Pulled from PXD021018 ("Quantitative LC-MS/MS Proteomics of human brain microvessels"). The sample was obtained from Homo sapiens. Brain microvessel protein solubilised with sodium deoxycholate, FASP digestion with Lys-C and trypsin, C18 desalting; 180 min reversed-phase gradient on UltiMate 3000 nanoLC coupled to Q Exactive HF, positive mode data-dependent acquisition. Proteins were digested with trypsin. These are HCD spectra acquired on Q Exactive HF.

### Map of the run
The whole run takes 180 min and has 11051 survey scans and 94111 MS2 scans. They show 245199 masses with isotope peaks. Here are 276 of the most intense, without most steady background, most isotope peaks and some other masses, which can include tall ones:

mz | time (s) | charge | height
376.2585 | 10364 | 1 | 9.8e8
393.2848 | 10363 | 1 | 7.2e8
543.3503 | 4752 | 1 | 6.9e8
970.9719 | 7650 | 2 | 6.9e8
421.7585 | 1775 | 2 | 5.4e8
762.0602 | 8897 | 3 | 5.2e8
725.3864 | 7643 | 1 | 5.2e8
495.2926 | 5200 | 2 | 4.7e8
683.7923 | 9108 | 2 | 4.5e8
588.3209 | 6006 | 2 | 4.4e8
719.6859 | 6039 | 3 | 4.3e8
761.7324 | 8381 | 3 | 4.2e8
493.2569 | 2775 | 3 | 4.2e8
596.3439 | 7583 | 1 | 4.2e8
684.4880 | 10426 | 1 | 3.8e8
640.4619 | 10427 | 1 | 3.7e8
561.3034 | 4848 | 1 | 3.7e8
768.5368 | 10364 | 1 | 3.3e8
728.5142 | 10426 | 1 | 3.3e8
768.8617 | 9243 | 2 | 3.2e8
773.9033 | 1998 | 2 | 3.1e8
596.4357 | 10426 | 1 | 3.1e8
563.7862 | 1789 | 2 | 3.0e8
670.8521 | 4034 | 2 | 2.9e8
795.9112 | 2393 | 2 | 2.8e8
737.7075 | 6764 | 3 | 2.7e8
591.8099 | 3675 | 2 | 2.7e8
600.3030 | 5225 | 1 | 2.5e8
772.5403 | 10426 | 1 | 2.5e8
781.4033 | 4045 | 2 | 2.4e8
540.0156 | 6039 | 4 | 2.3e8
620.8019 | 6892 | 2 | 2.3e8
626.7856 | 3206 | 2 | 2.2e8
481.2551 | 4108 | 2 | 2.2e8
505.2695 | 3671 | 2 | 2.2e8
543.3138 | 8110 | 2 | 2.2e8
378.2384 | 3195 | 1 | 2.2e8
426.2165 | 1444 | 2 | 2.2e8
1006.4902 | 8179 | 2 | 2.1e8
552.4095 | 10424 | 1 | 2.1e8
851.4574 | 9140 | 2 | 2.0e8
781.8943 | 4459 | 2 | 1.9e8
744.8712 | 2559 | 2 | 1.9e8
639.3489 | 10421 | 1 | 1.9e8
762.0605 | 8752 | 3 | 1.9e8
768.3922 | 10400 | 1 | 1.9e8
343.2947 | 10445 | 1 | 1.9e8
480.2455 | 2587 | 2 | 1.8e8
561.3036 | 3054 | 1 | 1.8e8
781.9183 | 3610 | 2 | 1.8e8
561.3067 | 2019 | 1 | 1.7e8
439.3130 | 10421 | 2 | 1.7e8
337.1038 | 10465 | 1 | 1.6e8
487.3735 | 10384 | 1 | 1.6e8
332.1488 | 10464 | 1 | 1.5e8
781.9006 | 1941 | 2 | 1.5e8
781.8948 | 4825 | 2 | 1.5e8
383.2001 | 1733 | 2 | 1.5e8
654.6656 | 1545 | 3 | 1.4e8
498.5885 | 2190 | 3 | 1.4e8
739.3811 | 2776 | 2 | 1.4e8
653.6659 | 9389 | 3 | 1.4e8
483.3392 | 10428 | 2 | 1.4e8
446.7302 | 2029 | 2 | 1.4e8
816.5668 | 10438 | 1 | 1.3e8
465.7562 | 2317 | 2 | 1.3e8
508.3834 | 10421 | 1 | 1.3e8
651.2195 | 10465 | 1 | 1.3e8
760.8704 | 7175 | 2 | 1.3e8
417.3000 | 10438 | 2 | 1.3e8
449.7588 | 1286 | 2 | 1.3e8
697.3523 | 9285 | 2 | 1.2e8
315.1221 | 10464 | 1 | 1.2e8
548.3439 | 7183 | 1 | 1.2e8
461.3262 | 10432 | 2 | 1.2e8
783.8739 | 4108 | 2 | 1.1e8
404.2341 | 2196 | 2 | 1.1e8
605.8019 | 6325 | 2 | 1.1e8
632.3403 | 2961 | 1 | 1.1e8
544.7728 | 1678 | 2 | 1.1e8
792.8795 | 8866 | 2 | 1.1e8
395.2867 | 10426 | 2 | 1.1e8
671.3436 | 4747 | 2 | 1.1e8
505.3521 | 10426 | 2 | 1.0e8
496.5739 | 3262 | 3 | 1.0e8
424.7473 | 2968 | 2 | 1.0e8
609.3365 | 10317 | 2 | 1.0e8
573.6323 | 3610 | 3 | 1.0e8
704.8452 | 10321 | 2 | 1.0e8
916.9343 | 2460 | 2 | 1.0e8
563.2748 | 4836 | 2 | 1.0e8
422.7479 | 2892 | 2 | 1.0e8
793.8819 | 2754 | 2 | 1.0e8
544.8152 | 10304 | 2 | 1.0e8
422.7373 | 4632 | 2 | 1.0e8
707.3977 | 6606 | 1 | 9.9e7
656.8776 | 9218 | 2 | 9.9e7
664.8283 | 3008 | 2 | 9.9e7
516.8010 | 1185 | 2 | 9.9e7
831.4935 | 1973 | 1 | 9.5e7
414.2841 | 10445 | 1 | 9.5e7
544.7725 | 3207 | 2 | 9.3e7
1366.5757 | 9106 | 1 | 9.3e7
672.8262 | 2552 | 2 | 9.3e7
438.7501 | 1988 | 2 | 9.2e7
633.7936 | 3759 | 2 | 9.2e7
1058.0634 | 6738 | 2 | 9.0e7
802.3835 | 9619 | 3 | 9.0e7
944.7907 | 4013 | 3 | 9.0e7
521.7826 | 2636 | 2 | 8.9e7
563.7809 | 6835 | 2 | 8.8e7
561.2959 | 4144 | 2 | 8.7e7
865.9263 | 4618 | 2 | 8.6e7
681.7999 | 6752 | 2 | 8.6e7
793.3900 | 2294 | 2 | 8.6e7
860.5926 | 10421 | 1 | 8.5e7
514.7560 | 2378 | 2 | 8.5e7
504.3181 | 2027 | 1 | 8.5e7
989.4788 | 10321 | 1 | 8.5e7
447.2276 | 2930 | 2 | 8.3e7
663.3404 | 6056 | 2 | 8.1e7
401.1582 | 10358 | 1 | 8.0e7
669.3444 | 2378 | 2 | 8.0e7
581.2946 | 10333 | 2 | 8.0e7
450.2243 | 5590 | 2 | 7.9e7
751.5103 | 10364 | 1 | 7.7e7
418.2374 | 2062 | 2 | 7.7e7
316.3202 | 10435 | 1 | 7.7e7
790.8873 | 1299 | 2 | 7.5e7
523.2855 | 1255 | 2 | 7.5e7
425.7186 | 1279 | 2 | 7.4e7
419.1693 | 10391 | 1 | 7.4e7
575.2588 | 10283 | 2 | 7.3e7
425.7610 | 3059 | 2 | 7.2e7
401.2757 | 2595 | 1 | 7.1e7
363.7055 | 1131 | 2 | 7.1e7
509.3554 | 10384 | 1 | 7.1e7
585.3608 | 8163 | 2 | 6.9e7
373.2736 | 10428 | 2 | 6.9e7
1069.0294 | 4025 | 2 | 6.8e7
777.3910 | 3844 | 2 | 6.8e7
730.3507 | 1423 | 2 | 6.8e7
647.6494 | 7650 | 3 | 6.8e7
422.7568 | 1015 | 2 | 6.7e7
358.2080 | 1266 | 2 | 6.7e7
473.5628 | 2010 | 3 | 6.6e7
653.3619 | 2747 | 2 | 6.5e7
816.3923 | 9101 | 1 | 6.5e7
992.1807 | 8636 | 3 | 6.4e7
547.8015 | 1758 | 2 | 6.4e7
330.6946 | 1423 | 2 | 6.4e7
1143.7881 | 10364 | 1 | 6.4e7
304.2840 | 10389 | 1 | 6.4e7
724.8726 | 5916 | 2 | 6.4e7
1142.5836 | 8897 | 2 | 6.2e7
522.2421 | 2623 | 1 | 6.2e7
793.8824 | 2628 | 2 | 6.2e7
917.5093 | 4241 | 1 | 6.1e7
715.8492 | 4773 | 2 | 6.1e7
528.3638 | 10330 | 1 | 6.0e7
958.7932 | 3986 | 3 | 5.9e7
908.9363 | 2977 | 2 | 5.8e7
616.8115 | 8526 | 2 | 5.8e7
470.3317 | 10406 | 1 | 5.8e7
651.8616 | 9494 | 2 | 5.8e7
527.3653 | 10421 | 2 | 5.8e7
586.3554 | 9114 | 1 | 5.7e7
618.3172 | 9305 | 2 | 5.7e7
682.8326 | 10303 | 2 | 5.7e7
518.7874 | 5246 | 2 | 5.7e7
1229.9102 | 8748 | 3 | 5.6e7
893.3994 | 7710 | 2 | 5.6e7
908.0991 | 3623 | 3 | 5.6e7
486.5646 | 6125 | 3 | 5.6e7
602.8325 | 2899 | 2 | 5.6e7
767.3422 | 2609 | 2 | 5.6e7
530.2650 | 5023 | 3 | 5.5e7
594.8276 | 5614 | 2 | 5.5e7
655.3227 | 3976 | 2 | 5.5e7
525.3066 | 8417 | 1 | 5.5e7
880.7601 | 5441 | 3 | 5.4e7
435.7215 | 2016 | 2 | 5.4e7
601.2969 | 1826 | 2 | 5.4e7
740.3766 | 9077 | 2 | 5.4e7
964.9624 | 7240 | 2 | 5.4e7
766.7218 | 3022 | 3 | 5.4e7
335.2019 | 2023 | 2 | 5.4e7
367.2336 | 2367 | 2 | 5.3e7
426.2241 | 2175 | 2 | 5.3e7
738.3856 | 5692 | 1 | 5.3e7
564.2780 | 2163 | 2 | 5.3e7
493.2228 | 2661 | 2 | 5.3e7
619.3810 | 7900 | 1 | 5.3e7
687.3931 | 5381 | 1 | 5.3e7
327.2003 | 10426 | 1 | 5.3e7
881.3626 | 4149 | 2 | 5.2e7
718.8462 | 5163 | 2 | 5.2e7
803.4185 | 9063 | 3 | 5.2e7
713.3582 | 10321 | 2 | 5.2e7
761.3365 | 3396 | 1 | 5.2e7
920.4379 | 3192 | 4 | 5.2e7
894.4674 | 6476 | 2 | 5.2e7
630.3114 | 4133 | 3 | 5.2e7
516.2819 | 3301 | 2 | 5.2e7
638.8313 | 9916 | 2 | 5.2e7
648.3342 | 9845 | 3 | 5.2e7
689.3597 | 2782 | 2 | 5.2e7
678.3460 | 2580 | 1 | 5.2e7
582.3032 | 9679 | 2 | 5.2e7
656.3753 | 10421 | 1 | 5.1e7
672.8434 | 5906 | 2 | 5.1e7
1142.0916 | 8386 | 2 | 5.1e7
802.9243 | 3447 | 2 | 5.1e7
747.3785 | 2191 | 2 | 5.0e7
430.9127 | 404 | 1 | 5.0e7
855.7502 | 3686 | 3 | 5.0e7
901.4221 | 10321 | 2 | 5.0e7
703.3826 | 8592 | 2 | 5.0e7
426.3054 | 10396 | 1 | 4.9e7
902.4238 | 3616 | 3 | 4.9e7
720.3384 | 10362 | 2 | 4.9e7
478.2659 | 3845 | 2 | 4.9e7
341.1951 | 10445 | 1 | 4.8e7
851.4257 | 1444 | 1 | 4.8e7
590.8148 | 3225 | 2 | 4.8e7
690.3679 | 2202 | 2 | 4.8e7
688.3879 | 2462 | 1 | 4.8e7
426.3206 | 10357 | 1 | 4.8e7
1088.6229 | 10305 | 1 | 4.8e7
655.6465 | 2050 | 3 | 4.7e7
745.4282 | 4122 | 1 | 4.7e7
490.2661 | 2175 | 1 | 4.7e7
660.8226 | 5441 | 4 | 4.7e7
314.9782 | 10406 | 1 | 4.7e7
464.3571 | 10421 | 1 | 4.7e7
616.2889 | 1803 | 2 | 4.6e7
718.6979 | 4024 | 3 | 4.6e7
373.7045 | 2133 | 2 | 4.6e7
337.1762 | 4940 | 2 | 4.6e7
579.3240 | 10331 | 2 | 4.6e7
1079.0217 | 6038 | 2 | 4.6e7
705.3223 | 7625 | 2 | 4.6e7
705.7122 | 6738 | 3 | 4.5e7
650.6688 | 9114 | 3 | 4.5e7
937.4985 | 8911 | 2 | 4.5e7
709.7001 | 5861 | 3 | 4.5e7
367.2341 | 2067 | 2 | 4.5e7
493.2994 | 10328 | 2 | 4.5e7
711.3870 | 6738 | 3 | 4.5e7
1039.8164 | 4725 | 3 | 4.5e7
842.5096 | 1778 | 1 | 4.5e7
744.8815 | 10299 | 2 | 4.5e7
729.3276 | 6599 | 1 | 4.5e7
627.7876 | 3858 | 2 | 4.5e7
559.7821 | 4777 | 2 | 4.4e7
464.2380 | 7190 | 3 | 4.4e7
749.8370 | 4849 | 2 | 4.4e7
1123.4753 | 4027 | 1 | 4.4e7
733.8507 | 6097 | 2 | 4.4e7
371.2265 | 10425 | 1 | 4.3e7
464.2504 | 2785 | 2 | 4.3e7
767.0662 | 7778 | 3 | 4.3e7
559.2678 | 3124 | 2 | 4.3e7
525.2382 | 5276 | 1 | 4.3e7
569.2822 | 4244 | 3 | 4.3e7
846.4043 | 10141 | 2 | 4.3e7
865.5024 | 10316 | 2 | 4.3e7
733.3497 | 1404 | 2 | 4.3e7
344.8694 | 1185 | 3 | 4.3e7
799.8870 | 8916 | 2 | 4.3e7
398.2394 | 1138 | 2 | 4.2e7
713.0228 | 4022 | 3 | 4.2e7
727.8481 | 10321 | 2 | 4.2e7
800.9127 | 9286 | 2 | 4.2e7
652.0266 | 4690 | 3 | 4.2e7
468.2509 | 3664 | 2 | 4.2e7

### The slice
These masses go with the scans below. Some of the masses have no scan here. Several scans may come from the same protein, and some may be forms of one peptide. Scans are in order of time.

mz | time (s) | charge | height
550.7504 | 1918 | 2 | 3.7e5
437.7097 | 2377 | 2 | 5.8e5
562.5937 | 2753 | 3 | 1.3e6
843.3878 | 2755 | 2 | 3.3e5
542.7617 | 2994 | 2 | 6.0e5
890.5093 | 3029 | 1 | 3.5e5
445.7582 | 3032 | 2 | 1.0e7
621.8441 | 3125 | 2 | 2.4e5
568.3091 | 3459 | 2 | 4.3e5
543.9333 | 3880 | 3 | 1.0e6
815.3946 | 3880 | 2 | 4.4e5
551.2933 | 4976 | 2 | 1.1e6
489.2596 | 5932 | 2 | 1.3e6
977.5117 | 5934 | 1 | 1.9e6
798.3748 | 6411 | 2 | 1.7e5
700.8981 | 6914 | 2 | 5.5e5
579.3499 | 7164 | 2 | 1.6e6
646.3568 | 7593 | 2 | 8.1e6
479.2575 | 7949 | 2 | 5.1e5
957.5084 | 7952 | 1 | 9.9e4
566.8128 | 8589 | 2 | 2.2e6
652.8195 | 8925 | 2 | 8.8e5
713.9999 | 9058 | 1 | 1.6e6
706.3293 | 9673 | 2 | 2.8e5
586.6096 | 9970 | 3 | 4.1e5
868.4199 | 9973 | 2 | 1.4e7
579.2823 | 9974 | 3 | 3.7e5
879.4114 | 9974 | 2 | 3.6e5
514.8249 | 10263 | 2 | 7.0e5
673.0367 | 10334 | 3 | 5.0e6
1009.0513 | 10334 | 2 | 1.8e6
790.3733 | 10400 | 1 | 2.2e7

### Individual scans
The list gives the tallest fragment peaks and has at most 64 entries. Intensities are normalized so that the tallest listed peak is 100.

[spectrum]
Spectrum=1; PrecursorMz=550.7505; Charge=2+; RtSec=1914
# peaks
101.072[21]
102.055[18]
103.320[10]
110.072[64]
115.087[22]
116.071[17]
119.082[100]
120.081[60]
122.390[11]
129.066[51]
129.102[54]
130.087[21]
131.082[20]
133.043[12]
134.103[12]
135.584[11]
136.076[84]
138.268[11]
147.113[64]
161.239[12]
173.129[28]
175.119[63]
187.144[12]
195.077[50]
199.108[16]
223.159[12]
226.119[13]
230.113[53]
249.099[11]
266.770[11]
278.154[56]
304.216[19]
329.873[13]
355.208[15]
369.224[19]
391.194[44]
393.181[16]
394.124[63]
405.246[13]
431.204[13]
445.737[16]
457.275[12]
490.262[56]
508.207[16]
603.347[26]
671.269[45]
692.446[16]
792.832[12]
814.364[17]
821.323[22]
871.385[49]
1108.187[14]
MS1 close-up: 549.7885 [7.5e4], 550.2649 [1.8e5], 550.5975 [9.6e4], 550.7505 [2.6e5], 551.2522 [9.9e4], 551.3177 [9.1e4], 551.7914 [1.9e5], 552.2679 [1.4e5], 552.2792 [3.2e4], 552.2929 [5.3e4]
Top hit: TQSIYDDMK
Conf.: 0.99
Protein: Excitatory amino acid transporter 2 (SLC1A2, P43004)
Marked peaks: {"y1": 147.113, "y2": 278.154, "y3": 393.181, "y4": 508.207, "y5": 671.269, "y7": 871.385, "b2": 230.113, "y1-H2O": 129.102, "y1-NH3": 130.087, "int YDD": 394.124, "immonium Q": 101.072, "immonium Y": 136.076}

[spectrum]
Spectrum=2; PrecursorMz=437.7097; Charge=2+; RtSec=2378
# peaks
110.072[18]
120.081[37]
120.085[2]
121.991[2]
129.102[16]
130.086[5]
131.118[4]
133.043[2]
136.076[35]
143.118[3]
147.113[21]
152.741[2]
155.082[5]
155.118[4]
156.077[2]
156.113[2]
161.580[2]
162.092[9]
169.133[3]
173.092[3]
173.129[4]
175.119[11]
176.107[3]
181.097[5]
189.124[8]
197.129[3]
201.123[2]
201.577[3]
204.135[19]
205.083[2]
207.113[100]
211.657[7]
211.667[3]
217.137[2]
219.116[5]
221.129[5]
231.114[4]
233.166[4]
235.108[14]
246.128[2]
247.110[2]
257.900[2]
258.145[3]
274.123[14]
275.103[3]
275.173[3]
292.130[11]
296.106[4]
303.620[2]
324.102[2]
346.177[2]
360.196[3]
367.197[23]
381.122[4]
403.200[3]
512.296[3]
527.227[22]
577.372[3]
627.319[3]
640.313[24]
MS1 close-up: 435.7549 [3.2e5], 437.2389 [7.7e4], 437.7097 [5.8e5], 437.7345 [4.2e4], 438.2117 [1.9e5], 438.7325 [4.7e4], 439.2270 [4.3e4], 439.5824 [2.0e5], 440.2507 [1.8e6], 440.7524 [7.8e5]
Top hit: SFLC[+57.0215]YGK
Conf.: 0.98
Protein: Ectonucleoside triphosphate diphosphohydrolase 1 (ENTPD1, P49961)
Marked peaks: {"y1": 147.113, "y2": 204.135, "y3": 367.197, "y4": 527.227, "y5": 640.313, "b2": 235.108, "y1-H2O": 129.102, "y1-NH3": 130.086, "a2": 207.113, "int LC[+57.0215]-CO": 246.128, "int LC[+57.0215]": 274.123, "int C[+57.0215]Y-CO": 296.106, "int C[+57.0215]Y": 324.102, "int C[+57.0215]YG": 381.122, "immonium F": 120.081, "immonium C(cam)": 133.043, "immonium Y": 136.076}

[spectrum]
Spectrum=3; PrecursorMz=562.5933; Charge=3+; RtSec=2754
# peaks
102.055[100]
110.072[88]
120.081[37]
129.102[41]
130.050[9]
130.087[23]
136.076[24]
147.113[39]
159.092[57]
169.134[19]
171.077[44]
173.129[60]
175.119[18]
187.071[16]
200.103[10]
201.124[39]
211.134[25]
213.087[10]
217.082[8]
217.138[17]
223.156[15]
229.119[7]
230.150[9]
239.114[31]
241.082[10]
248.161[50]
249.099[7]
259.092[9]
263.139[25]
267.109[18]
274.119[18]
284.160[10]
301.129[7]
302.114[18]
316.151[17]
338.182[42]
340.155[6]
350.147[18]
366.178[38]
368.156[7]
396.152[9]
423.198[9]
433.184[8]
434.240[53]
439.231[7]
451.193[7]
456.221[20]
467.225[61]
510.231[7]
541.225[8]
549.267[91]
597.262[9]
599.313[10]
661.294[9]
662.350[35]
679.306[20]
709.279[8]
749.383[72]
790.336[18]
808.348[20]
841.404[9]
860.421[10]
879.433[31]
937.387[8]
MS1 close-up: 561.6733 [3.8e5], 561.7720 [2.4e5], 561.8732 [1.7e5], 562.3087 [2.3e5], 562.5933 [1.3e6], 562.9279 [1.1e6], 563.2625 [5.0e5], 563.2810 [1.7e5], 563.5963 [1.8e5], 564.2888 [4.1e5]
Top hit: VEHTPDEESIDWTK
Conf.: 0.99
Protein: Vesicular integral-membrane protein VIP36 (LMAN2, Q12907)
Marked peaks: {"y1": 147.113, "y2": 248.161, "y3": 434.240, "y4": 549.267, "y5": 662.350, "y6": 749.383, "b2": 229.119, "b3": 366.178, "b4": 467.225, "b6": 679.306, "b6 2+": 340.155, "b7": 808.348, "b8": 937.387, "y1-H2O": 129.102, "y1-NH3": 130.087, "y2-H2O": 230.150, "y7-H2O": 860.421, "b6-H2O": 661.294, "b7-H2O": 790.336, "a2": 201.124, "a3": 338.182, "a4": 439.231, "int PD": 213.087, "int ES": 217.082, "int HT": 239.114, "int EE-H2O": 241.082, "int EH-H2O": 249.099, "int EE": 259.092, "int EH": 267.109, "int DW-CO": 274.119, "int DW": 302.114, "int SID": 316.151, "int EHT-H2O": 350.147, "int EHT": 368.156, "int HTPD": 451.193, "immonium E": 102.055, "immonium H": 110.072, "immonium W": 159.092}

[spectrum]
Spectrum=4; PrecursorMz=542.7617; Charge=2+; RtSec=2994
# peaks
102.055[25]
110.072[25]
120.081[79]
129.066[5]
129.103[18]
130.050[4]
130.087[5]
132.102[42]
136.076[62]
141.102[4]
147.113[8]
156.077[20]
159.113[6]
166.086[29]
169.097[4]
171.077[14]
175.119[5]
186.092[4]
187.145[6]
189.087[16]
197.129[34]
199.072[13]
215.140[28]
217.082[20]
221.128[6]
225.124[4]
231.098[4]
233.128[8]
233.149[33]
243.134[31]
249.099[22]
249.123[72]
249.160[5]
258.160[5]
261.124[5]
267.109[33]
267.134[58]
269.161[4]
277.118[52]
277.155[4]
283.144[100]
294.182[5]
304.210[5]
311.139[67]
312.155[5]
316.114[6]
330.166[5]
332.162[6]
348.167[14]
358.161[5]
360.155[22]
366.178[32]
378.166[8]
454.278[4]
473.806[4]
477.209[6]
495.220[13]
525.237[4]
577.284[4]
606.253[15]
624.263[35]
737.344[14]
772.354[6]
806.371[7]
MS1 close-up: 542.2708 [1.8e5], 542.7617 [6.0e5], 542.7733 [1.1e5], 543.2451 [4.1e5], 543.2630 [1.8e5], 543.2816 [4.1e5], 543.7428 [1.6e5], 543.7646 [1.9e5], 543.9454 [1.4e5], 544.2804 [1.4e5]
Top hit: EHVEEISEL
Conf.: 0.99
Protein: RuvB-like 1 (RUVBL1, Q9Y265)
Marked peaks: {"y1": 132.102, "b2": 267.109, "b3": 366.178, "b4": 495.220, "b5": 624.263, "b6": 737.344, "y2-H2O": 243.134, "y3-H2O": 330.166, "b2-H2O": 249.099, "b3-H2O": 348.167, "b5-H2O": 606.253, "b7-H2O": 806.371, "a1": 102.055, "int VEE": 358.161, "immonium H": 110.072}

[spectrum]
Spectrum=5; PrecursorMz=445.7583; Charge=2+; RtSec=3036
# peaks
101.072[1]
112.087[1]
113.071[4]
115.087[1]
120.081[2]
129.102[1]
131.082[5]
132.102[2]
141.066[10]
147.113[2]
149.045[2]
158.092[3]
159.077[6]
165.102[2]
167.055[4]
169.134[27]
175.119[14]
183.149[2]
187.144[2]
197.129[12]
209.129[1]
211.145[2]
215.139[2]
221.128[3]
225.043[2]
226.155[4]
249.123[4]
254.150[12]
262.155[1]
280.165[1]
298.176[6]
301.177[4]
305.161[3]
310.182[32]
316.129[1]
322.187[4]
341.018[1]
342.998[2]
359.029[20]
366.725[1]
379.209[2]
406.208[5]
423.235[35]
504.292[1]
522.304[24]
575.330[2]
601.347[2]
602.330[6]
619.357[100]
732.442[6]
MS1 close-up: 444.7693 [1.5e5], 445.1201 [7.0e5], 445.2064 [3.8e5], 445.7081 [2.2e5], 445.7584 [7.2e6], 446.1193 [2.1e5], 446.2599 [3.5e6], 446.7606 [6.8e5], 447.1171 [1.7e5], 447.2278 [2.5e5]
Top hit: GTLPVTFR
Conf.: 0.99
Protein: Excitatory amino acid transporter 2 (SLC1A2, P43004)
Marked peaks: {"y1": 175.119, "y2": 322.187, "y3": 423.235, "y4": 522.304, "y5": 619.357, "y5 2+": 310.182, "y6": 732.442, "y6 2+": 366.725, "b2": 159.077, "y1-NH3": 158.092, "y2-NH3": 305.161, "y3-NH3": 406.208, "y4-H2O": 504.292, "y5-H2O": 601.347, "y5-NH3": 602.330, "y5-H2O 2+": 301.177, "b2-H2O": 141.066, "b3-H2O": 254.150, "a2": 131.082, "int PV-CO": 169.134, "int LP-CO": 183.149, "int TL-CO": 187.144, "int PV": 197.129, "int LP": 211.145, "int TL": 215.139, "int TF-CO": 221.128, "int TF": 249.123, "int PVT-H2O": 280.165, "int PVT": 298.176, "immonium R-NH3": 112.087, "immonium F": 120.081}

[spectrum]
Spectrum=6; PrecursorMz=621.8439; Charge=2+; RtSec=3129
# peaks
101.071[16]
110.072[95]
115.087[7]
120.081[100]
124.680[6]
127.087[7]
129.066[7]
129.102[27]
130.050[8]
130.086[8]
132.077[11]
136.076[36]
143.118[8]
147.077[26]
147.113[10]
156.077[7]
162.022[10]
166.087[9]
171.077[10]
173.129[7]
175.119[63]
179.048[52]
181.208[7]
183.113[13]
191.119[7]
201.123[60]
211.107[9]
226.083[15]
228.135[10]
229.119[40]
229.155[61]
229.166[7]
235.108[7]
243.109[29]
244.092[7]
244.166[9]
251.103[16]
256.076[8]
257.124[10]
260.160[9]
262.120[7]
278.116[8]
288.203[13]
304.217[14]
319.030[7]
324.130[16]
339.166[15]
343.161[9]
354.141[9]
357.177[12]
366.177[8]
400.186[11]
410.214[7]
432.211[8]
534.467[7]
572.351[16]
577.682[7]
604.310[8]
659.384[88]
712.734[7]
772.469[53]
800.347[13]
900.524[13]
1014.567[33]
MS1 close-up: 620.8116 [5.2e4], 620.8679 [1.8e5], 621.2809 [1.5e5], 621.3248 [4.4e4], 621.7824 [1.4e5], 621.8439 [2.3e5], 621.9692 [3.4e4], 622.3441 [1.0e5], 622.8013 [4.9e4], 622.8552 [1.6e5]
Top hit: VENQLSGNLLR
Conf.: 0.99
Protein: FERM, ARHGEF and pleckstrin domain-containing protein 1 (FARP1, Q9Y4F1)
Marked peaks: {"y1": 175.119, "y2": 288.203, "y5": 572.351, "y6": 659.384, "y7": 772.469, "y8": 900.524, "y9": 1014.567, "b2": 229.119, "b3": 343.161, "b2-H2O": 211.107, "a2": 201.123, "immonium Q": 101.071}

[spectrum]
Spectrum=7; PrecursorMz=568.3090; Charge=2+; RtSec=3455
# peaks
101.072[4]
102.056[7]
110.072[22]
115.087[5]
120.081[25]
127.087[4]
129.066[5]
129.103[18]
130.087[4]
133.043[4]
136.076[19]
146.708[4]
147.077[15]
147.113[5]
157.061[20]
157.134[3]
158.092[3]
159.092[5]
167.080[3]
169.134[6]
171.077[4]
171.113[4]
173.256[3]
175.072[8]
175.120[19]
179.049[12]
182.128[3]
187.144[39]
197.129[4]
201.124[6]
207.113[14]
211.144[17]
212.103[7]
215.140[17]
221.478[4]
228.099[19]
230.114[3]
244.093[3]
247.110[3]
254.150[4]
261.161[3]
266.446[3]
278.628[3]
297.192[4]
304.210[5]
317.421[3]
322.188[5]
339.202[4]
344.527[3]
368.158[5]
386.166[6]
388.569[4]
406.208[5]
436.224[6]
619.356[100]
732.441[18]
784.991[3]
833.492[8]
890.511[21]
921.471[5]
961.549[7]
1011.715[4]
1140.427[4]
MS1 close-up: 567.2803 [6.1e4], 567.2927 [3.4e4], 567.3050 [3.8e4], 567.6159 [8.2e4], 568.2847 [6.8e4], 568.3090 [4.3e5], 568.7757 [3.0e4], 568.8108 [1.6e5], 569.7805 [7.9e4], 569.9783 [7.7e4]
Compared with scan 5, this peptide measures about 245.10 Da heavier. Recurring here: scan 5's y1, y2, y5 and y6.
Top hit: SSAGTLPVTFR
Conf.: 0.99
Protein: Excitatory amino acid transporter 2 (SLC1A2, P43004)
Marked peaks: {"y1": 175.120, "y2": 322.188, "y5": 619.356, "y6": 732.441, "y7": 833.492, "y8": 890.511, "y9": 961.549, "b2": 175.072, "y1-NH3": 158.092, "y3-NH3": 406.208, "b2-H2O": 157.061, "b3-H2O": 228.099, "b5-H2O": 386.166, "a2": 147.077, "int AG-CO": 101.072, "int AG": 129.066, "int PV-CO": 169.134, "int TL-CO": 187.144, "int PV": 197.129, "int VT": 201.124, "int LP": 211.144, "int AGT-H2O": 212.103, "int TL": 215.140, "int AGT": 230.114, "immonium F": 120.081}

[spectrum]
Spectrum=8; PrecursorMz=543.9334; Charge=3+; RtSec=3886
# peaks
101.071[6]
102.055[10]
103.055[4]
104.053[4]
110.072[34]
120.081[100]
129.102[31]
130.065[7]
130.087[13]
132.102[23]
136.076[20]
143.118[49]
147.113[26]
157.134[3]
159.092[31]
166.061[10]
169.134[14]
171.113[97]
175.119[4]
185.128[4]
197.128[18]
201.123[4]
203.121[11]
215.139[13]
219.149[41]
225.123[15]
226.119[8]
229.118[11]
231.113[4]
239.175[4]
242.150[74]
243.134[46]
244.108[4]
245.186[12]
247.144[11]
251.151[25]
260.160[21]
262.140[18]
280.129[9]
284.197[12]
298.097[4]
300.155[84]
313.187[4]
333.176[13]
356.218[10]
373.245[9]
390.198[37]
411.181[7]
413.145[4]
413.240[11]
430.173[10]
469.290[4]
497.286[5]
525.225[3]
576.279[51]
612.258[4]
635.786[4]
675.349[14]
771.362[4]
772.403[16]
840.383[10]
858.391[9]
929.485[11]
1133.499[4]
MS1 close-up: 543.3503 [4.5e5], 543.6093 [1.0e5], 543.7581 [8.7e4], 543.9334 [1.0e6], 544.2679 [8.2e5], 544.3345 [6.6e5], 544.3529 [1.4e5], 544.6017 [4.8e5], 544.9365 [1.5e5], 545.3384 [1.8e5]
Top hit: FVIHC[+57.0215]NSPVWGADK
Conf.: 0.99
Protein: Core histone macro-H2A.1 (MACROH2A1, O75367)
Marked peaks: {"y1": 147.113, "y2": 262.140, "y3": 333.176, "y4": 390.198, "y5": 576.279, "y6": 675.349, "y7": 772.403, "y10": 1133.499, "y11 2+": 635.786, "b2": 247.144, "b4": 497.286, "b6": 771.362, "b7": 858.391, "y1-H2O": 129.102, "y1-NH3": 130.087, "y5-NH3 2+": 280.129, "b7-H2O": 840.383, "a2": 219.149, "a4": 469.290, "int IHC[+57.0215]": 411.181, "int WGAD": 430.173, "int IHC[+57.0215]N": 525.225, "immonium H": 110.072, "immonium F": 120.081, "immonium W": 159.092}

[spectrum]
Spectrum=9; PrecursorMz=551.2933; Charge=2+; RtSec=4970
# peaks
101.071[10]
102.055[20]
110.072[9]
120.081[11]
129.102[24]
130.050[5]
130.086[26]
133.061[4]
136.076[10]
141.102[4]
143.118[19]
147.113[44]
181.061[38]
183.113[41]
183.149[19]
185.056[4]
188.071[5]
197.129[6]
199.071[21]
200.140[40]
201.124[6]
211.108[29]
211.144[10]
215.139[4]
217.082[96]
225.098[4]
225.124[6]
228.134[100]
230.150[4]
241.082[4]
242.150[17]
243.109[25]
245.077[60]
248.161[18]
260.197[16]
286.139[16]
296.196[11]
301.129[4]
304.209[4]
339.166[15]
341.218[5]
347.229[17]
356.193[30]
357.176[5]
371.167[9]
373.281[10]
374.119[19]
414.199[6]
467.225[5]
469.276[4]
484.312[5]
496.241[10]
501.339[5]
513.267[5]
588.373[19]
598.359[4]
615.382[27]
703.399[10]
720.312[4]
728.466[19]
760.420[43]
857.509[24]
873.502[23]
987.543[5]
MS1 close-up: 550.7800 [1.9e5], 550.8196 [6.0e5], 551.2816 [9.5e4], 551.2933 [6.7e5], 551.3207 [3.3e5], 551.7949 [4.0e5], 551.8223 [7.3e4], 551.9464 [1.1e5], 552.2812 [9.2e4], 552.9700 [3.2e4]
Top hit: DEELNQLLK
Conf.: 0.99
Protein: Core histone macro-H2A.1 (MACROH2A1, O75367) (or a close relative)
Marked peaks: {"y1": 147.113, "y2": 260.197, "y3": 373.281, "y4": 501.339, "y5": 615.382, "y6": 728.466, "y7": 857.509, "b2": 245.077, "b3": 374.119, "y1-H2O": 129.102, "y1-NH3": 130.086, "y4-NH3": 484.312, "y5-NH3": 598.359, "a2": 217.082, "int ELN-H2O": 339.166, "int LNQ": 356.193, "int ELN": 357.176, "int LNQL": 469.276, "immonium Q": 101.071, "immonium E": 102.055}

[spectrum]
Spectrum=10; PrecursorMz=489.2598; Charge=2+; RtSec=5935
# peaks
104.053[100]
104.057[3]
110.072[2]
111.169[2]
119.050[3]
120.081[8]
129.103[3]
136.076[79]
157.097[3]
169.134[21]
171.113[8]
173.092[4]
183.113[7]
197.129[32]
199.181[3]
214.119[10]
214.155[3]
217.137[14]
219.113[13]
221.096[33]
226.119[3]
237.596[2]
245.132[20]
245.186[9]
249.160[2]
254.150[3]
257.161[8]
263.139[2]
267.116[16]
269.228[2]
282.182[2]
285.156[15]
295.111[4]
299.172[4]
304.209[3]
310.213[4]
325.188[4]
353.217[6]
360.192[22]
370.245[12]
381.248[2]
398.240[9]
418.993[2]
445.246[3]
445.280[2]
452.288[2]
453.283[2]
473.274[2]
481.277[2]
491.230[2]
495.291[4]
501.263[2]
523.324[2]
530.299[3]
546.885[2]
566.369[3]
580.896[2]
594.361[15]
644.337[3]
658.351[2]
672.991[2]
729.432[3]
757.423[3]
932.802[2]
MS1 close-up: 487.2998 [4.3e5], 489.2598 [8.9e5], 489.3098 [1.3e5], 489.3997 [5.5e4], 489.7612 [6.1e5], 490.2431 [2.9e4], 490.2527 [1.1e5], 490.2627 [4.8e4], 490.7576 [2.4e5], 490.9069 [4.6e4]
Top hit: IGVGAPVYMA
Conf.: 0.98
Protein: Core histone macro-H2A.1 (MACROH2A1, O75367)
Marked peaks: {"y2": 221.096, "b2": 171.113, "b5": 398.240, "b6": 495.291, "b7": 594.361, "b8": 757.423, "a5": 370.245, "a7": 566.369, "a8": 729.432, "int GV-CO": 129.103, "int GV": 157.097, "int PV-CO": 169.134, "int PV": 197.129, "int GVG": 214.119, "int GAP": 226.119, "int VY": 263.139, "int YM-CO": 267.116, "int GVGA": 285.156, "int YM": 295.111, "int VGAP": 325.188, "int PVY": 360.192, "int PVYM": 491.230, "immonium M": 104.053, "immonium Y": 136.076}

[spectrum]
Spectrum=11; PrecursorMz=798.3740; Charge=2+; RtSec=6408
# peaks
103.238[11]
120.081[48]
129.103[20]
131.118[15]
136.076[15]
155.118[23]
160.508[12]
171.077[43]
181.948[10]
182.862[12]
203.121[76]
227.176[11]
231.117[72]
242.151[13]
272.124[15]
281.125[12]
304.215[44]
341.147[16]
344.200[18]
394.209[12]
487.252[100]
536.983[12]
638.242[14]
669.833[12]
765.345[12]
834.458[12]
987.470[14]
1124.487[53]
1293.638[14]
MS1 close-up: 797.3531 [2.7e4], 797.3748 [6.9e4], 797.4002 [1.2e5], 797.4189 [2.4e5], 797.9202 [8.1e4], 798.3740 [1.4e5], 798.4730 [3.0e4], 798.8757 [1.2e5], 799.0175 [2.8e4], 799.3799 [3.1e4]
Top hit: VMLQPFDYDPNEK
Conf.: 0.90
Protein: Vesicle-associated membrane protein-associated protein A (VAPA, Q9P0L0) (or a close relative)
Marked peaks: {"y4": 487.252, "y6": 765.345, "y9": 1124.487, "b2": 231.117, "b3": 344.200, "y1-H2O": 129.103, "a2": 203.121, "int LQ": 242.151, "int PNE": 341.147, "int PFDYD": 638.242, "immonium F": 120.081, "immonium Y": 136.076}

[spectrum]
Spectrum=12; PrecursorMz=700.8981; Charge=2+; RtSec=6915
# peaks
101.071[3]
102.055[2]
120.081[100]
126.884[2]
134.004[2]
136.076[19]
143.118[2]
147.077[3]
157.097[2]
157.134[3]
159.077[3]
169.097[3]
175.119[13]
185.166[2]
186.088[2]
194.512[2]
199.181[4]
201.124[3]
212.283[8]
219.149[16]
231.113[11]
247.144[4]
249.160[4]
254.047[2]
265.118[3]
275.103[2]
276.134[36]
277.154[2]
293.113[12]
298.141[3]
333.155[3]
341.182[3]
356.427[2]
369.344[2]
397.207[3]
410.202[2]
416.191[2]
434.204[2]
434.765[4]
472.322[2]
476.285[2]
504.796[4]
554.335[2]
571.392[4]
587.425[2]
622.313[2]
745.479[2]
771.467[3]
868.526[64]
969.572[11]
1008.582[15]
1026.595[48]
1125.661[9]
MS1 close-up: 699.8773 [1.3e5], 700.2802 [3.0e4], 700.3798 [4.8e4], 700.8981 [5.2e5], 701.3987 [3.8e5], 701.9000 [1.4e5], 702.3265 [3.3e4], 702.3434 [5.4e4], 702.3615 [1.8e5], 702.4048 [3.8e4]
Top hit: GAFVGTPAEVALIR
Conf.: 0.99
Protein: Mitochondrial 2-oxoglutarate/malate carrier protein (SLC25A11, Q02978)
Marked peaks: {"y1": 175.119, "y4": 472.322, "y5": 571.392, "y7": 771.467, "y8": 868.526, "y8 2+": 434.765, "y9": 969.572, "y10": 1026.595, "y11": 1125.661, "b3": 276.134, "y9-H2O 2+": 476.285, "y10-H2O": 1008.582, "y10-H2O 2+": 504.796, "a2": 101.071, "int VG": 157.097, "int GT": 159.077, "int PA": 169.097, "int FV-CO": 219.149, "int FV": 247.144, "int PAE": 298.141, "int PAEV": 397.207, "immonium E": 102.055, "immonium F": 120.081}

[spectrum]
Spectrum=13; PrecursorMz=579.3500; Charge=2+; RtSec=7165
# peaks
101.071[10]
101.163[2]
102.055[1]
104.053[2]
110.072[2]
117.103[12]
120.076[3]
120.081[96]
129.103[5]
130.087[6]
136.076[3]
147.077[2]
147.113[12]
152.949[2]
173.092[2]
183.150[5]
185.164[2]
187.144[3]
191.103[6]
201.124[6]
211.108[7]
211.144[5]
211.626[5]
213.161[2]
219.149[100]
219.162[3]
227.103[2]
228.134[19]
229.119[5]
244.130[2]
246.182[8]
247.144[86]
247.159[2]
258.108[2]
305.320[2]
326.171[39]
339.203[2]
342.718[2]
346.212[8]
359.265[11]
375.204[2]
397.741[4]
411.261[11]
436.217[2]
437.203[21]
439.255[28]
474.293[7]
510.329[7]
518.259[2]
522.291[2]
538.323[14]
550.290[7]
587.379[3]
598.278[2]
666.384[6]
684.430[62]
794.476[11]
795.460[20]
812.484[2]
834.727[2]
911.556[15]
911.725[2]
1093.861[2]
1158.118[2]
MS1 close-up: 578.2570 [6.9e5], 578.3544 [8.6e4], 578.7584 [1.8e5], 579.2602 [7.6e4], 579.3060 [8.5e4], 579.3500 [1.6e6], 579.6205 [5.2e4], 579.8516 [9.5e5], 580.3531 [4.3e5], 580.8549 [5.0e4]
Top hit: VFVQPLDLVK
Conf.: 0.99
Protein: Mitochondrial 2-oxoglutarate/malate carrier protein (SLC25A11, Q02978)
Marked peaks: {"y1": 147.113, "y2": 246.182, "y3": 359.265, "y4": 474.293, "y5": 587.379, "y6": 684.430, "y6 2+": 342.718, "y7": 812.484, "y8": 911.556, "b2": 247.144, "b3": 346.212, "y1-H2O": 129.103, "y1-NH3": 130.087, "y7-H2O": 794.476, "y7-NH3": 795.460, "y7-H2O 2+": 397.741, "a2": 219.149, "int PL-CO": 183.150, "int LV-CO": 185.164, "int LD-CO": 201.124, "int PL": 211.144, "int LV": 213.161, "int VQ": 228.134, "int LD": 229.119, "int PLD": 326.171, "int QPL": 339.203, "int FVQ": 375.204, "int PLDL": 439.255, "int PLDLV": 538.323, "immonium Q": 101.071, "immonium F": 120.081}

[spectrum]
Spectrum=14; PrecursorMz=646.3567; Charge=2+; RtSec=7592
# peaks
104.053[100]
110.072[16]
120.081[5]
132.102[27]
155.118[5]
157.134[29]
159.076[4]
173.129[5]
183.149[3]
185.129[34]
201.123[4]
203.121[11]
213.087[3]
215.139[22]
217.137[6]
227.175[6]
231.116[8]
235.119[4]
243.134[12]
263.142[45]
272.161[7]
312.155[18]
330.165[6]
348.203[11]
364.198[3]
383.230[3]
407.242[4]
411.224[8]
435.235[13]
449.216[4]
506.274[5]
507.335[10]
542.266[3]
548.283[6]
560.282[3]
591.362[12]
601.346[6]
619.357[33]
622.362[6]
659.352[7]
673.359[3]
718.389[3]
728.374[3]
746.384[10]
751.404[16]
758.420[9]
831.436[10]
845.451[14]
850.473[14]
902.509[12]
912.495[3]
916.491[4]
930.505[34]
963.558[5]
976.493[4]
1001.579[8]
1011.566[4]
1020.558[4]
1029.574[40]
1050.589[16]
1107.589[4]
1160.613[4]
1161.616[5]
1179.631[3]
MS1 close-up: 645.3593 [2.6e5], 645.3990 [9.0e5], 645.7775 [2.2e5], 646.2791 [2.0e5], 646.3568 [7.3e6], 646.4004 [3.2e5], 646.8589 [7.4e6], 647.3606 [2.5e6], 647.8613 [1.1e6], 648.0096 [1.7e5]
Top hit: LASPIHPDVVML
Conf.: 0.98
Protein: Excitatory amino acid transporter 2 (SLC1A2, P43004)
Marked peaks: {"y1": 132.102, "y2": 263.142, "y6": 673.359, "y9": 1020.558, "y10": 1107.589, "b2": 185.129, "b3": 272.161, "b6": 619.357, "b8": 831.436, "b9": 930.505, "b10": 1029.574, "b11": 1160.613, "b6-H2O": 601.346, "b9-H2O": 912.495, "b10-H2O": 1011.566, "a2": 157.134, "a6": 591.362, "a9": 902.509, "a10": 1001.579, "int AS": 159.076, "int VM-CO": 203.121, "int PD": 213.087, "int VM": 231.116, "int HP": 235.119, "int PDV": 312.155, "int PIH": 348.203, "int PDVV": 411.224, "int SPIH": 435.235, "int HPDV": 449.216, "int PDVVM": 542.266, "int PIHPD": 560.282, "int PIHPDV": 659.352, "immonium M": 104.053, "immonium H": 110.072, "b11 isotope": 1161.616}

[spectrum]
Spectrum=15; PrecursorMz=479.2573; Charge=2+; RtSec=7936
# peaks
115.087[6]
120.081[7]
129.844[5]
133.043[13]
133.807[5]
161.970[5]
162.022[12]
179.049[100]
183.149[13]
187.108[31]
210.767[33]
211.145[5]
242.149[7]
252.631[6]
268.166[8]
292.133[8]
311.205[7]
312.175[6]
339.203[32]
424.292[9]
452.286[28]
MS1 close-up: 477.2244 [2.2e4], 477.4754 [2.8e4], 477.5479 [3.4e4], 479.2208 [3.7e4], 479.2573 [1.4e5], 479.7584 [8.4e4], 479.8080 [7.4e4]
Top hit: LPQLVDMAA
Conf.: 0.98
Protein: Tyrosine-protein kinase Yes (YES1, P07947) (or a close relative)
Marked peaks: {"y3": 292.133, "b2": 211.145, "b3": 339.203, "b4": 452.286, "a2": 183.149, "a3": 311.205, "a4": 424.292}

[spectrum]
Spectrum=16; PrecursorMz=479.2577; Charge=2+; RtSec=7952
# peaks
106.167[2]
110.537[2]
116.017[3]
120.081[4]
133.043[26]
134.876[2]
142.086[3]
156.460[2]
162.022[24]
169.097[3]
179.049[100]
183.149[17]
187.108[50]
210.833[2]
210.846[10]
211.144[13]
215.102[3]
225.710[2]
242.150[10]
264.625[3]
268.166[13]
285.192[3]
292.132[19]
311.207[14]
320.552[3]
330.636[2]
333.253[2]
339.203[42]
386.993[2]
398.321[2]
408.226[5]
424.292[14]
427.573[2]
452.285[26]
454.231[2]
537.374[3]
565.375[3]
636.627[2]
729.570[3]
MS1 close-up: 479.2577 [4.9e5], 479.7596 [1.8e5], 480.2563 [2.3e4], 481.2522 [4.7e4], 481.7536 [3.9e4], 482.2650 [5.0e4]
Same precursor as scan 15 and at about the same time. Shared peaks include scan 15's b2, b3, b4 and y3.
Top hit: LPQLVDMAA
Conf.: 0.90
Protein: Tyrosine-protein kinase Yes (YES1, P07947) (or a close relative)
Marked peaks: {"y3": 292.132, "b2": 211.144, "b3": 339.203, "b4": 452.285, "a2": 183.149, "a3": 311.207, "a4": 424.292}

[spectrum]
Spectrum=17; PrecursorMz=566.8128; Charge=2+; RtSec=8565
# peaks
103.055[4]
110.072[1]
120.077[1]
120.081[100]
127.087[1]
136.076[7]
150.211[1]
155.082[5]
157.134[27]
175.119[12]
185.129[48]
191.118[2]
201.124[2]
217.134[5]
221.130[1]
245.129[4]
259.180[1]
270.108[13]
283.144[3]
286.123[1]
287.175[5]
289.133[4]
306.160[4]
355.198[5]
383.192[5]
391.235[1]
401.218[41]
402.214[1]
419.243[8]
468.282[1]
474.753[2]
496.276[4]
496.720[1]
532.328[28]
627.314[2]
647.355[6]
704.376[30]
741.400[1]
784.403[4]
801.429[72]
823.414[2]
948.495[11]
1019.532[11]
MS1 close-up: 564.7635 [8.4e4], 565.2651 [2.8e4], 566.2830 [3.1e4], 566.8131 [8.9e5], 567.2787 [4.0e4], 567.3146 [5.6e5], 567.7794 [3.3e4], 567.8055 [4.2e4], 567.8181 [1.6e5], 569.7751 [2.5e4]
Top hit: IAFPGDILMR
Conf.: 0.99
Protein: Excitatory amino acid transporter 2 (SLC1A2, P43004)
Marked peaks: {"y1": 175.119, "y2": 306.160, "y3": 419.243, "y4": 532.328, "y5": 647.355, "y6": 704.376, "y7": 801.429, "y7 2+": 401.218, "y8": 948.495, "y8 2+": 474.753, "y9": 1019.532, "b2": 185.129, "y2-NH3": 289.133, "y3-NH3": 402.214, "y7-NH3": 784.403, "a2": 157.134, "int PG-CO": 127.087, "int PG": 155.082, "int FP-CO": 217.134, "int FP": 245.129, "int PGD": 270.108, "int PGDI": 383.192, "int PGDIL": 496.276, "int PGDILM": 627.314, "immonium F": 120.081}

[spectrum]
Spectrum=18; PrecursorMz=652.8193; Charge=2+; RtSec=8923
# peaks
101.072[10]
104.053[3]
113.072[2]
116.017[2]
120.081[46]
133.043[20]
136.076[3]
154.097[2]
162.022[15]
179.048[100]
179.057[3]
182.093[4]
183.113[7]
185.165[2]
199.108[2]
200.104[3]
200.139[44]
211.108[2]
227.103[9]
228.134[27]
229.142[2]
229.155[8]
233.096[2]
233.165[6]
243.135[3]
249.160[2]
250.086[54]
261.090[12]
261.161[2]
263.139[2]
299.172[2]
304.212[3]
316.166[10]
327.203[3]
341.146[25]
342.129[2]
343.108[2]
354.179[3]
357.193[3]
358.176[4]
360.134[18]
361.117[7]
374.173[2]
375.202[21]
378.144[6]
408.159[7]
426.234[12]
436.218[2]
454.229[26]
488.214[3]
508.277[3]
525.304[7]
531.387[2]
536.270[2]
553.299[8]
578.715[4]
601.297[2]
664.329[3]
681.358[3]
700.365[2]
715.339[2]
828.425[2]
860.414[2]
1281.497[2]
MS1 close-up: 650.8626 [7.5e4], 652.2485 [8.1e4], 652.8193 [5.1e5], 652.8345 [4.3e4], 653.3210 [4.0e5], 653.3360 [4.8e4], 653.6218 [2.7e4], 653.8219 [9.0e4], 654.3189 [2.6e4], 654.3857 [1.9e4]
Top hit: NLFPENLVQAC[+57.0215]
Conf.: 0.99
Protein: Excitatory amino acid transporter 2 (SLC1A2, P43004)
Marked peaks: {"y1": 179.048, "y2": 250.086, "y3": 378.144, "b2": 228.134, "b3": 375.202, "b5": 601.297, "b6": 715.339, "b7": 828.425, "y3-H2O": 360.134, "y3-NH3": 361.117, "b2-NH3": 211.108, "b3-H2O": 357.193, "b3-NH3": 358.176, "a2": 200.139, "int PE-CO": 199.108, "int QA": 200.104, "int PE": 227.103, "int LF-CO": 233.165, "int LF": 261.161, "int VQA": 299.172, "int NLV": 327.203, "int PEN": 341.146, "int FPE": 374.173, "int PENL": 454.229, "int FPEN": 488.214, "int PENLV": 553.299, "int PENLVQ": 681.358, "immonium Q": 101.072, "immonium F": 120.081, "immonium C(cam)": 133.043}

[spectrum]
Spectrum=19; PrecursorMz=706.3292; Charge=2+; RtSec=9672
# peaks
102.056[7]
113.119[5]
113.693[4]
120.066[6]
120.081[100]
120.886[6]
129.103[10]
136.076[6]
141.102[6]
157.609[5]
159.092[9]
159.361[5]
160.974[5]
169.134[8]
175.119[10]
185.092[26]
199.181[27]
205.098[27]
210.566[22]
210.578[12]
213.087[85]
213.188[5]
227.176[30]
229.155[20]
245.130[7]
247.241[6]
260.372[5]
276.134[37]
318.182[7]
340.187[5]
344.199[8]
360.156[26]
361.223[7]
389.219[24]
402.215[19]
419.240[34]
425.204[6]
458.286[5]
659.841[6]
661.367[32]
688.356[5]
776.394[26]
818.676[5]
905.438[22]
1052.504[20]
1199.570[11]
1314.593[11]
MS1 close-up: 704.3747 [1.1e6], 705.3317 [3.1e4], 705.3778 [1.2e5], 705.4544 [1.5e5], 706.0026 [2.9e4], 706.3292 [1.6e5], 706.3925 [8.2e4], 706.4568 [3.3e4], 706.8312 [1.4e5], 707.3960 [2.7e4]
Top hit: PDFFEDLEPFR
Conf.: 0.99
Protein: Calnexin (CANX, P27824)
Marked peaks: {"y1": 175.119, "y3": 419.240, "y5": 661.367, "y6": 776.394, "y7": 905.438, "y8": 1052.504, "y9": 1199.570, "y10": 1314.593, "b2": 213.087, "b3": 360.156, "y3-NH3": 402.215, "a2": 185.092, "int PF": 245.130, "int LEP": 340.187, "immonium E": 102.056, "immonium F": 120.081}

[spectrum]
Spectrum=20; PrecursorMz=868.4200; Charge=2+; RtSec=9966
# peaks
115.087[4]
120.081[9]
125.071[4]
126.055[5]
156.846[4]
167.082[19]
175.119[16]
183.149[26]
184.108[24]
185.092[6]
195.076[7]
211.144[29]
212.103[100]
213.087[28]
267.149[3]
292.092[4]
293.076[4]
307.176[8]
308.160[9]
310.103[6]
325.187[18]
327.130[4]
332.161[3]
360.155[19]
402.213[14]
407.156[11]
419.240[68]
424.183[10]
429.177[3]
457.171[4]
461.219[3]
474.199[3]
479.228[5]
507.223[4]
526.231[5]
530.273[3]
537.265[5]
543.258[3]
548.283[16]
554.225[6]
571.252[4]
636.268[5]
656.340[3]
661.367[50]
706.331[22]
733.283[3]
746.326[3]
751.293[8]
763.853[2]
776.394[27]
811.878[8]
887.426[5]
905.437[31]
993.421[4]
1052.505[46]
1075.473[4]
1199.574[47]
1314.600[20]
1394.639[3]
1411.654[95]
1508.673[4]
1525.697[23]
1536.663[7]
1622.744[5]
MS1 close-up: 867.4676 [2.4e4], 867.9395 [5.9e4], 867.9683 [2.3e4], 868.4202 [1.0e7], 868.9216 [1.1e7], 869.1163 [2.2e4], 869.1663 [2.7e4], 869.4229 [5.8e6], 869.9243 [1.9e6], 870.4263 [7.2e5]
Against scan 19, this peptide measures about 324.18 Da heavier. Shared peaks include scan 19's y1, y3, y5, y6, y7, y8, y9 and y10. Moved by the same mass: scan 19's b2 to 537.265 (b5 here).
Top hit: IPNPDFFEDLEPFR
Conf.: 0.99
Protein: Calnexin (CANX, P27824)
Marked peaks: {"y1": 175.119, "y3": 419.240, "y4": 548.283, "y5": 661.367, "y6": 776.394, "y7": 905.437, "y8": 1052.505, "y9": 1199.574, "y10": 1314.600, "y11": 1411.654, "y11 2+": 706.331, "y12": 1525.697, "y13": 1622.744, "y13 2+": 811.878, "b2": 211.144, "b3": 325.187, "b5": 537.265, "b9": 1075.473, "y3-NH3": 402.213, "y4-H2O": 530.273, "y7-H2O": 887.426, "y11-NH3": 1394.639, "y12-NH3": 1508.673, "b3-H2O": 307.176, "b3-NH3": 308.160, "a2": 183.149, "int PN-CO": 184.108, "int PD-CO": 185.092, "int PN": 212.103, "int PD": 213.087, "int NPD": 327.130, "int PDF": 360.155, "int PNPD": 424.183, "int NPDF": 474.199, "int PDFF": 507.223, "int PNPDF": 571.252, "int PDFFE": 636.268, "int PDFFED": 751.293, "immonium F": 120.081}

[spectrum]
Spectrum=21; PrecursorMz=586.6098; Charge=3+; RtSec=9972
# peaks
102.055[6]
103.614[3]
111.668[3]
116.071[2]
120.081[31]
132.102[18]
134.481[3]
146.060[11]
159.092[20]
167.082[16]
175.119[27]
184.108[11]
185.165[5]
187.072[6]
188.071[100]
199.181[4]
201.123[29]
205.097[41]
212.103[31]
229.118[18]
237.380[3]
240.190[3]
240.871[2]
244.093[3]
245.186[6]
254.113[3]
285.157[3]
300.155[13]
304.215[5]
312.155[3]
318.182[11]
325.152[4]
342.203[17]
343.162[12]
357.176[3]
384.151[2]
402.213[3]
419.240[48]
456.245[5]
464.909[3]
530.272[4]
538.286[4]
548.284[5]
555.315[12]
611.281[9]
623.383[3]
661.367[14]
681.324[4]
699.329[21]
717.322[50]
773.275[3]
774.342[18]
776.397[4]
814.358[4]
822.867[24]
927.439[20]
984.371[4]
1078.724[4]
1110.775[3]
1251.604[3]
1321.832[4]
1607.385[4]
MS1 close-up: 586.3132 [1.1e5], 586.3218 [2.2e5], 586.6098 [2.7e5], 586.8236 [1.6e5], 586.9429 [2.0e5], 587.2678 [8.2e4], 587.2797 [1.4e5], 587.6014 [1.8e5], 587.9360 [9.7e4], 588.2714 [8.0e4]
Against scan 20, this peptide measures about 21.98 Da heavier. The peaks in common include scan 20's y1, y3, y4, y5 and y6. Moved by the same mass, divided by the ion's charge: that scan's y11 2+ to 717.322, y13 2+ to 822.867.
Top hit: IPNPDFFEDLEPFR with a sodium ion in place of a proton (+21.982 Da); the site is not settled
Conf.: 0.90
Protein: Calnexin (CANX, P27824)
Marked peaks: {"y1": 175.119, "y3": 419.240, "y4": 548.284, "y5": 661.367, "y6": 776.397, "y9 2+": 611.281, "y11 2+": 717.322, "y12 2+": 774.342, "y13 2+": 822.867, "y3-NH3": 402.213, "y4-H2O": 530.272, "y13-NH3 2+": 814.358, "int PDFFE[+21.9819]D": 773.275, "immonium E": 102.055, "immonium F": 120.081}

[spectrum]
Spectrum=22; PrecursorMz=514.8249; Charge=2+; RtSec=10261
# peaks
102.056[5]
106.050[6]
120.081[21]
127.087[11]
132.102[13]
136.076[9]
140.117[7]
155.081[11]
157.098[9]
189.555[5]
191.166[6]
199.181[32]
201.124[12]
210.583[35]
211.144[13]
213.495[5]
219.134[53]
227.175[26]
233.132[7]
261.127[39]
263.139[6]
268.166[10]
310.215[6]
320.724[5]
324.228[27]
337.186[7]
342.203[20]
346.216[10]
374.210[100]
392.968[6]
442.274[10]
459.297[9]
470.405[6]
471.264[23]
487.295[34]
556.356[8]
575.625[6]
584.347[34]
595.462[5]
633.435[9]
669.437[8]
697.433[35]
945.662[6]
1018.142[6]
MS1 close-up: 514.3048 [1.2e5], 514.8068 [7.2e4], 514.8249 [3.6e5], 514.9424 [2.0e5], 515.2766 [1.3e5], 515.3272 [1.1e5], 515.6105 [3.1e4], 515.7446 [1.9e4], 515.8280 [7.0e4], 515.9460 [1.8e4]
Top hit: M[+15.9949]LILPLIIS
Conf.: 0.99
Protein: Excitatory amino acid transporter 2 (SLC1A2, P43004)
Marked peaks: {"y1": 106.050, "y2": 219.134, "b2": 261.127, "b3": 374.210, "b4": 487.295, "b5": 584.347, "b6": 697.433, "y2-H2O": 201.124, "b3-CH4SO": 310.215, "b6-CH4SO": 633.435, "a2": 233.132, "a3": 346.216, "a4": 459.297, "a5": 556.356, "a6": 669.437, "int LI-CO": 199.181, "int LP": 211.144, "int LI": 227.175, "int ILP": 324.228}

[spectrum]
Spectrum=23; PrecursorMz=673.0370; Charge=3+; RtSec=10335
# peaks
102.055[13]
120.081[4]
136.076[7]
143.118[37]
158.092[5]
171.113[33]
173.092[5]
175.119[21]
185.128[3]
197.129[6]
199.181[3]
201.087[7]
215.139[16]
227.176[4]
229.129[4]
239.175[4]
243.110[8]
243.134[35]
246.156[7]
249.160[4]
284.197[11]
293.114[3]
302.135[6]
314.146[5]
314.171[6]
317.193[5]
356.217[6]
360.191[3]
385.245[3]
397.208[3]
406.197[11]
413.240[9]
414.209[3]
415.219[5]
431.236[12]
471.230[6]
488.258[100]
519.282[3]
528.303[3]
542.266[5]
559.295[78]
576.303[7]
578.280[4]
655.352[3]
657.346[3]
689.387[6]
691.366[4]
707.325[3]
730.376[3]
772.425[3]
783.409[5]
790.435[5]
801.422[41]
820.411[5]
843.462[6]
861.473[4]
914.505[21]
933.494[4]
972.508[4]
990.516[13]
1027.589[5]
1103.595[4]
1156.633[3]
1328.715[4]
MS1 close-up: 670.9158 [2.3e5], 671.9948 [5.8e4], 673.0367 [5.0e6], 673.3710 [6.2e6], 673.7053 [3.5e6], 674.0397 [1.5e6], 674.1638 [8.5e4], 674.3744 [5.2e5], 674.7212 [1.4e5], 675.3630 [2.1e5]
Top hit: AVLEYLTAEILELAGNAAR
Conf.: 0.99
Protein: Core histone macro-H2A.1 (MACROH2A1, O75367) (or a close relative)
Marked peaks: {"y1": 175.119, "y2": 246.156, "y3": 317.193, "y4": 431.236, "y5": 488.258, "y6": 559.295, "y8": 801.422, "y9": 914.505, "y10": 1027.589, "y11": 1156.633, "y13": 1328.715, "b2": 171.113, "b3": 284.197, "b4": 413.240, "b5": 576.303, "b6": 689.387, "b7": 790.435, "b8": 861.473, "b9": 990.516, "b10": 1103.595, "y1-NH3": 158.092, "y2-NH3": 229.129, "y4-NH3": 414.209, "y5-NH3": 471.230, "y6-NH3": 542.266, "y7-NH3": 655.352, "y8-H2O": 783.409, "b7-H2O": 772.425, "b8-H2O": 843.462, "b9-H2O": 972.508, "a2": 143.118, "a4": 385.245, "int TA": 173.092, "int LA": 185.128, "int LT-H2O": 197.129, "int IL-CO": 199.181, "int AE": 201.087, "int LT": 215.139, "int IL": 227.176, "int AGN": 243.110, "int LE": 243.134, "int EY": 293.114, "int TAE": 302.135, "int AGNA": 314.146, "int AEI": 314.171, "int EIL": 356.217, "int LEY": 406.197, "int LTAE": 415.219, "int LEYL": 519.282, "immonium E": 102.055, "immonium Y": 136.076}

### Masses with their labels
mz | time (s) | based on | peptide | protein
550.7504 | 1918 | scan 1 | TQSIYDDMK | SLC1A2
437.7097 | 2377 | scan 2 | SFLC[+57.0215]YGK | ENTPD1
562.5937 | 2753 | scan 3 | VEHTPDEESIDWTK | LMAN2
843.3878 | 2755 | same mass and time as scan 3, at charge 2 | VEHTPDEESIDWTK | LMAN2
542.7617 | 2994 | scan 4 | EHVEEISEL | RUVBL1
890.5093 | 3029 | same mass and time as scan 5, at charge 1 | GTLPVTFR | SLC1A2
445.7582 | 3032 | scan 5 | GTLPVTFR | SLC1A2
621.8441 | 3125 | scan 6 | VENQLSGNLLR | FARP1
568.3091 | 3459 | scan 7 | SSAGTLPVTFR | SLC1A2
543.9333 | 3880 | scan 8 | FVIHC[+57.0215]NSPVWGADK | MACROH2A1
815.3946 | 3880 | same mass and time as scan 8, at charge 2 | FVIHC[+57.0215]NSPVWGADK | MACROH2A1
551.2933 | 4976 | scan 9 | DEELNQLLK | MACROH2A1 (or a close relative)
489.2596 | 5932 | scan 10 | IGVGAPVYMA | MACROH2A1
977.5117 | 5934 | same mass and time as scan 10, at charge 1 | IGVGAPVYMA | MACROH2A1
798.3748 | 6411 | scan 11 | VMLQPFDYDPNEK | VAPA (or a close relative)
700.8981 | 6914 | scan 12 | GAFVGTPAEVALIR | SLC25A11
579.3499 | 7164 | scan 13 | VFVQPLDLVK | SLC25A11
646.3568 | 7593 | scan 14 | LASPIHPDVVML | SLC1A2
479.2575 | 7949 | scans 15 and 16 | LPQLVDMAA | YES1 (or a close relative)
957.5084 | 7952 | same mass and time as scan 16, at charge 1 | LPQLVDMAA | YES1 (or a close relative)
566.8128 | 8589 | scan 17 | IAFPGDILMR | SLC1A2
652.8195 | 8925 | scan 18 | NLFPENLVQAC[+57.0215] | SLC1A2
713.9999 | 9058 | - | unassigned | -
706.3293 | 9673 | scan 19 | PDFFEDLEPFR | CANX
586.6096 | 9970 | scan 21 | IPNPDFFEDLEPFR, carrying a sodium ion in place of a proton (+21.982 Da) at an undetermined site | CANX
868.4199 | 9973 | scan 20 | IPNPDFFEDLEPFR | CANX
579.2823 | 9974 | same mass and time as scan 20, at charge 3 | IPNPDFFEDLEPFR | CANX
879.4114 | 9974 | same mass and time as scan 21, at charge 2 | IPNPDFFEDLEPFR plus a sodium ion in place of a proton (+21.982 Da), site not determined | CANX
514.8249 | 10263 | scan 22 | M[+15.9949]LILPLIIS | SLC1A2
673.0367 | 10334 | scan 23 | AVLEYLTAEILELAGNAAR | MACROH2A1 (or a close relative)
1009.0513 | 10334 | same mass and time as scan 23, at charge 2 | AVLEYLTAEILELAGNAAR | MACROH2A1 (or a close relative)
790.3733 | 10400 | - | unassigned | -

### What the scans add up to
- Scans 1, 5, 7, 14, 17, 18 and 22: 7 peptides of Excitatory amino acid transporter 2 (SLC1A2, P43004). These scans cover residues 66-87, 91-99, 174-184, 363-373 and 519-527 of its 574 residues.
- Scans 8, 9, 10 and 23: 4 peptides of Core histone macro-H2A.1 (MACROH2A1, O75367). These scans cover residues 41-69, 88-96 and 269-282 of its 369 residues. 2 of the peptides could also come from a close relative.
- Scans 12 and 13: 2 peptides of Mitochondrial 2-oxoglutarate/malate carrier protein (SLC25A11, Q02978). These scans cover residues 37-46 and 133-146 of its 314 residues.
- Scans 19, 20 and 21: 2 peptides of Calnexin (CANX, P27824). These scans cover residues 402-415 of its 592 residues.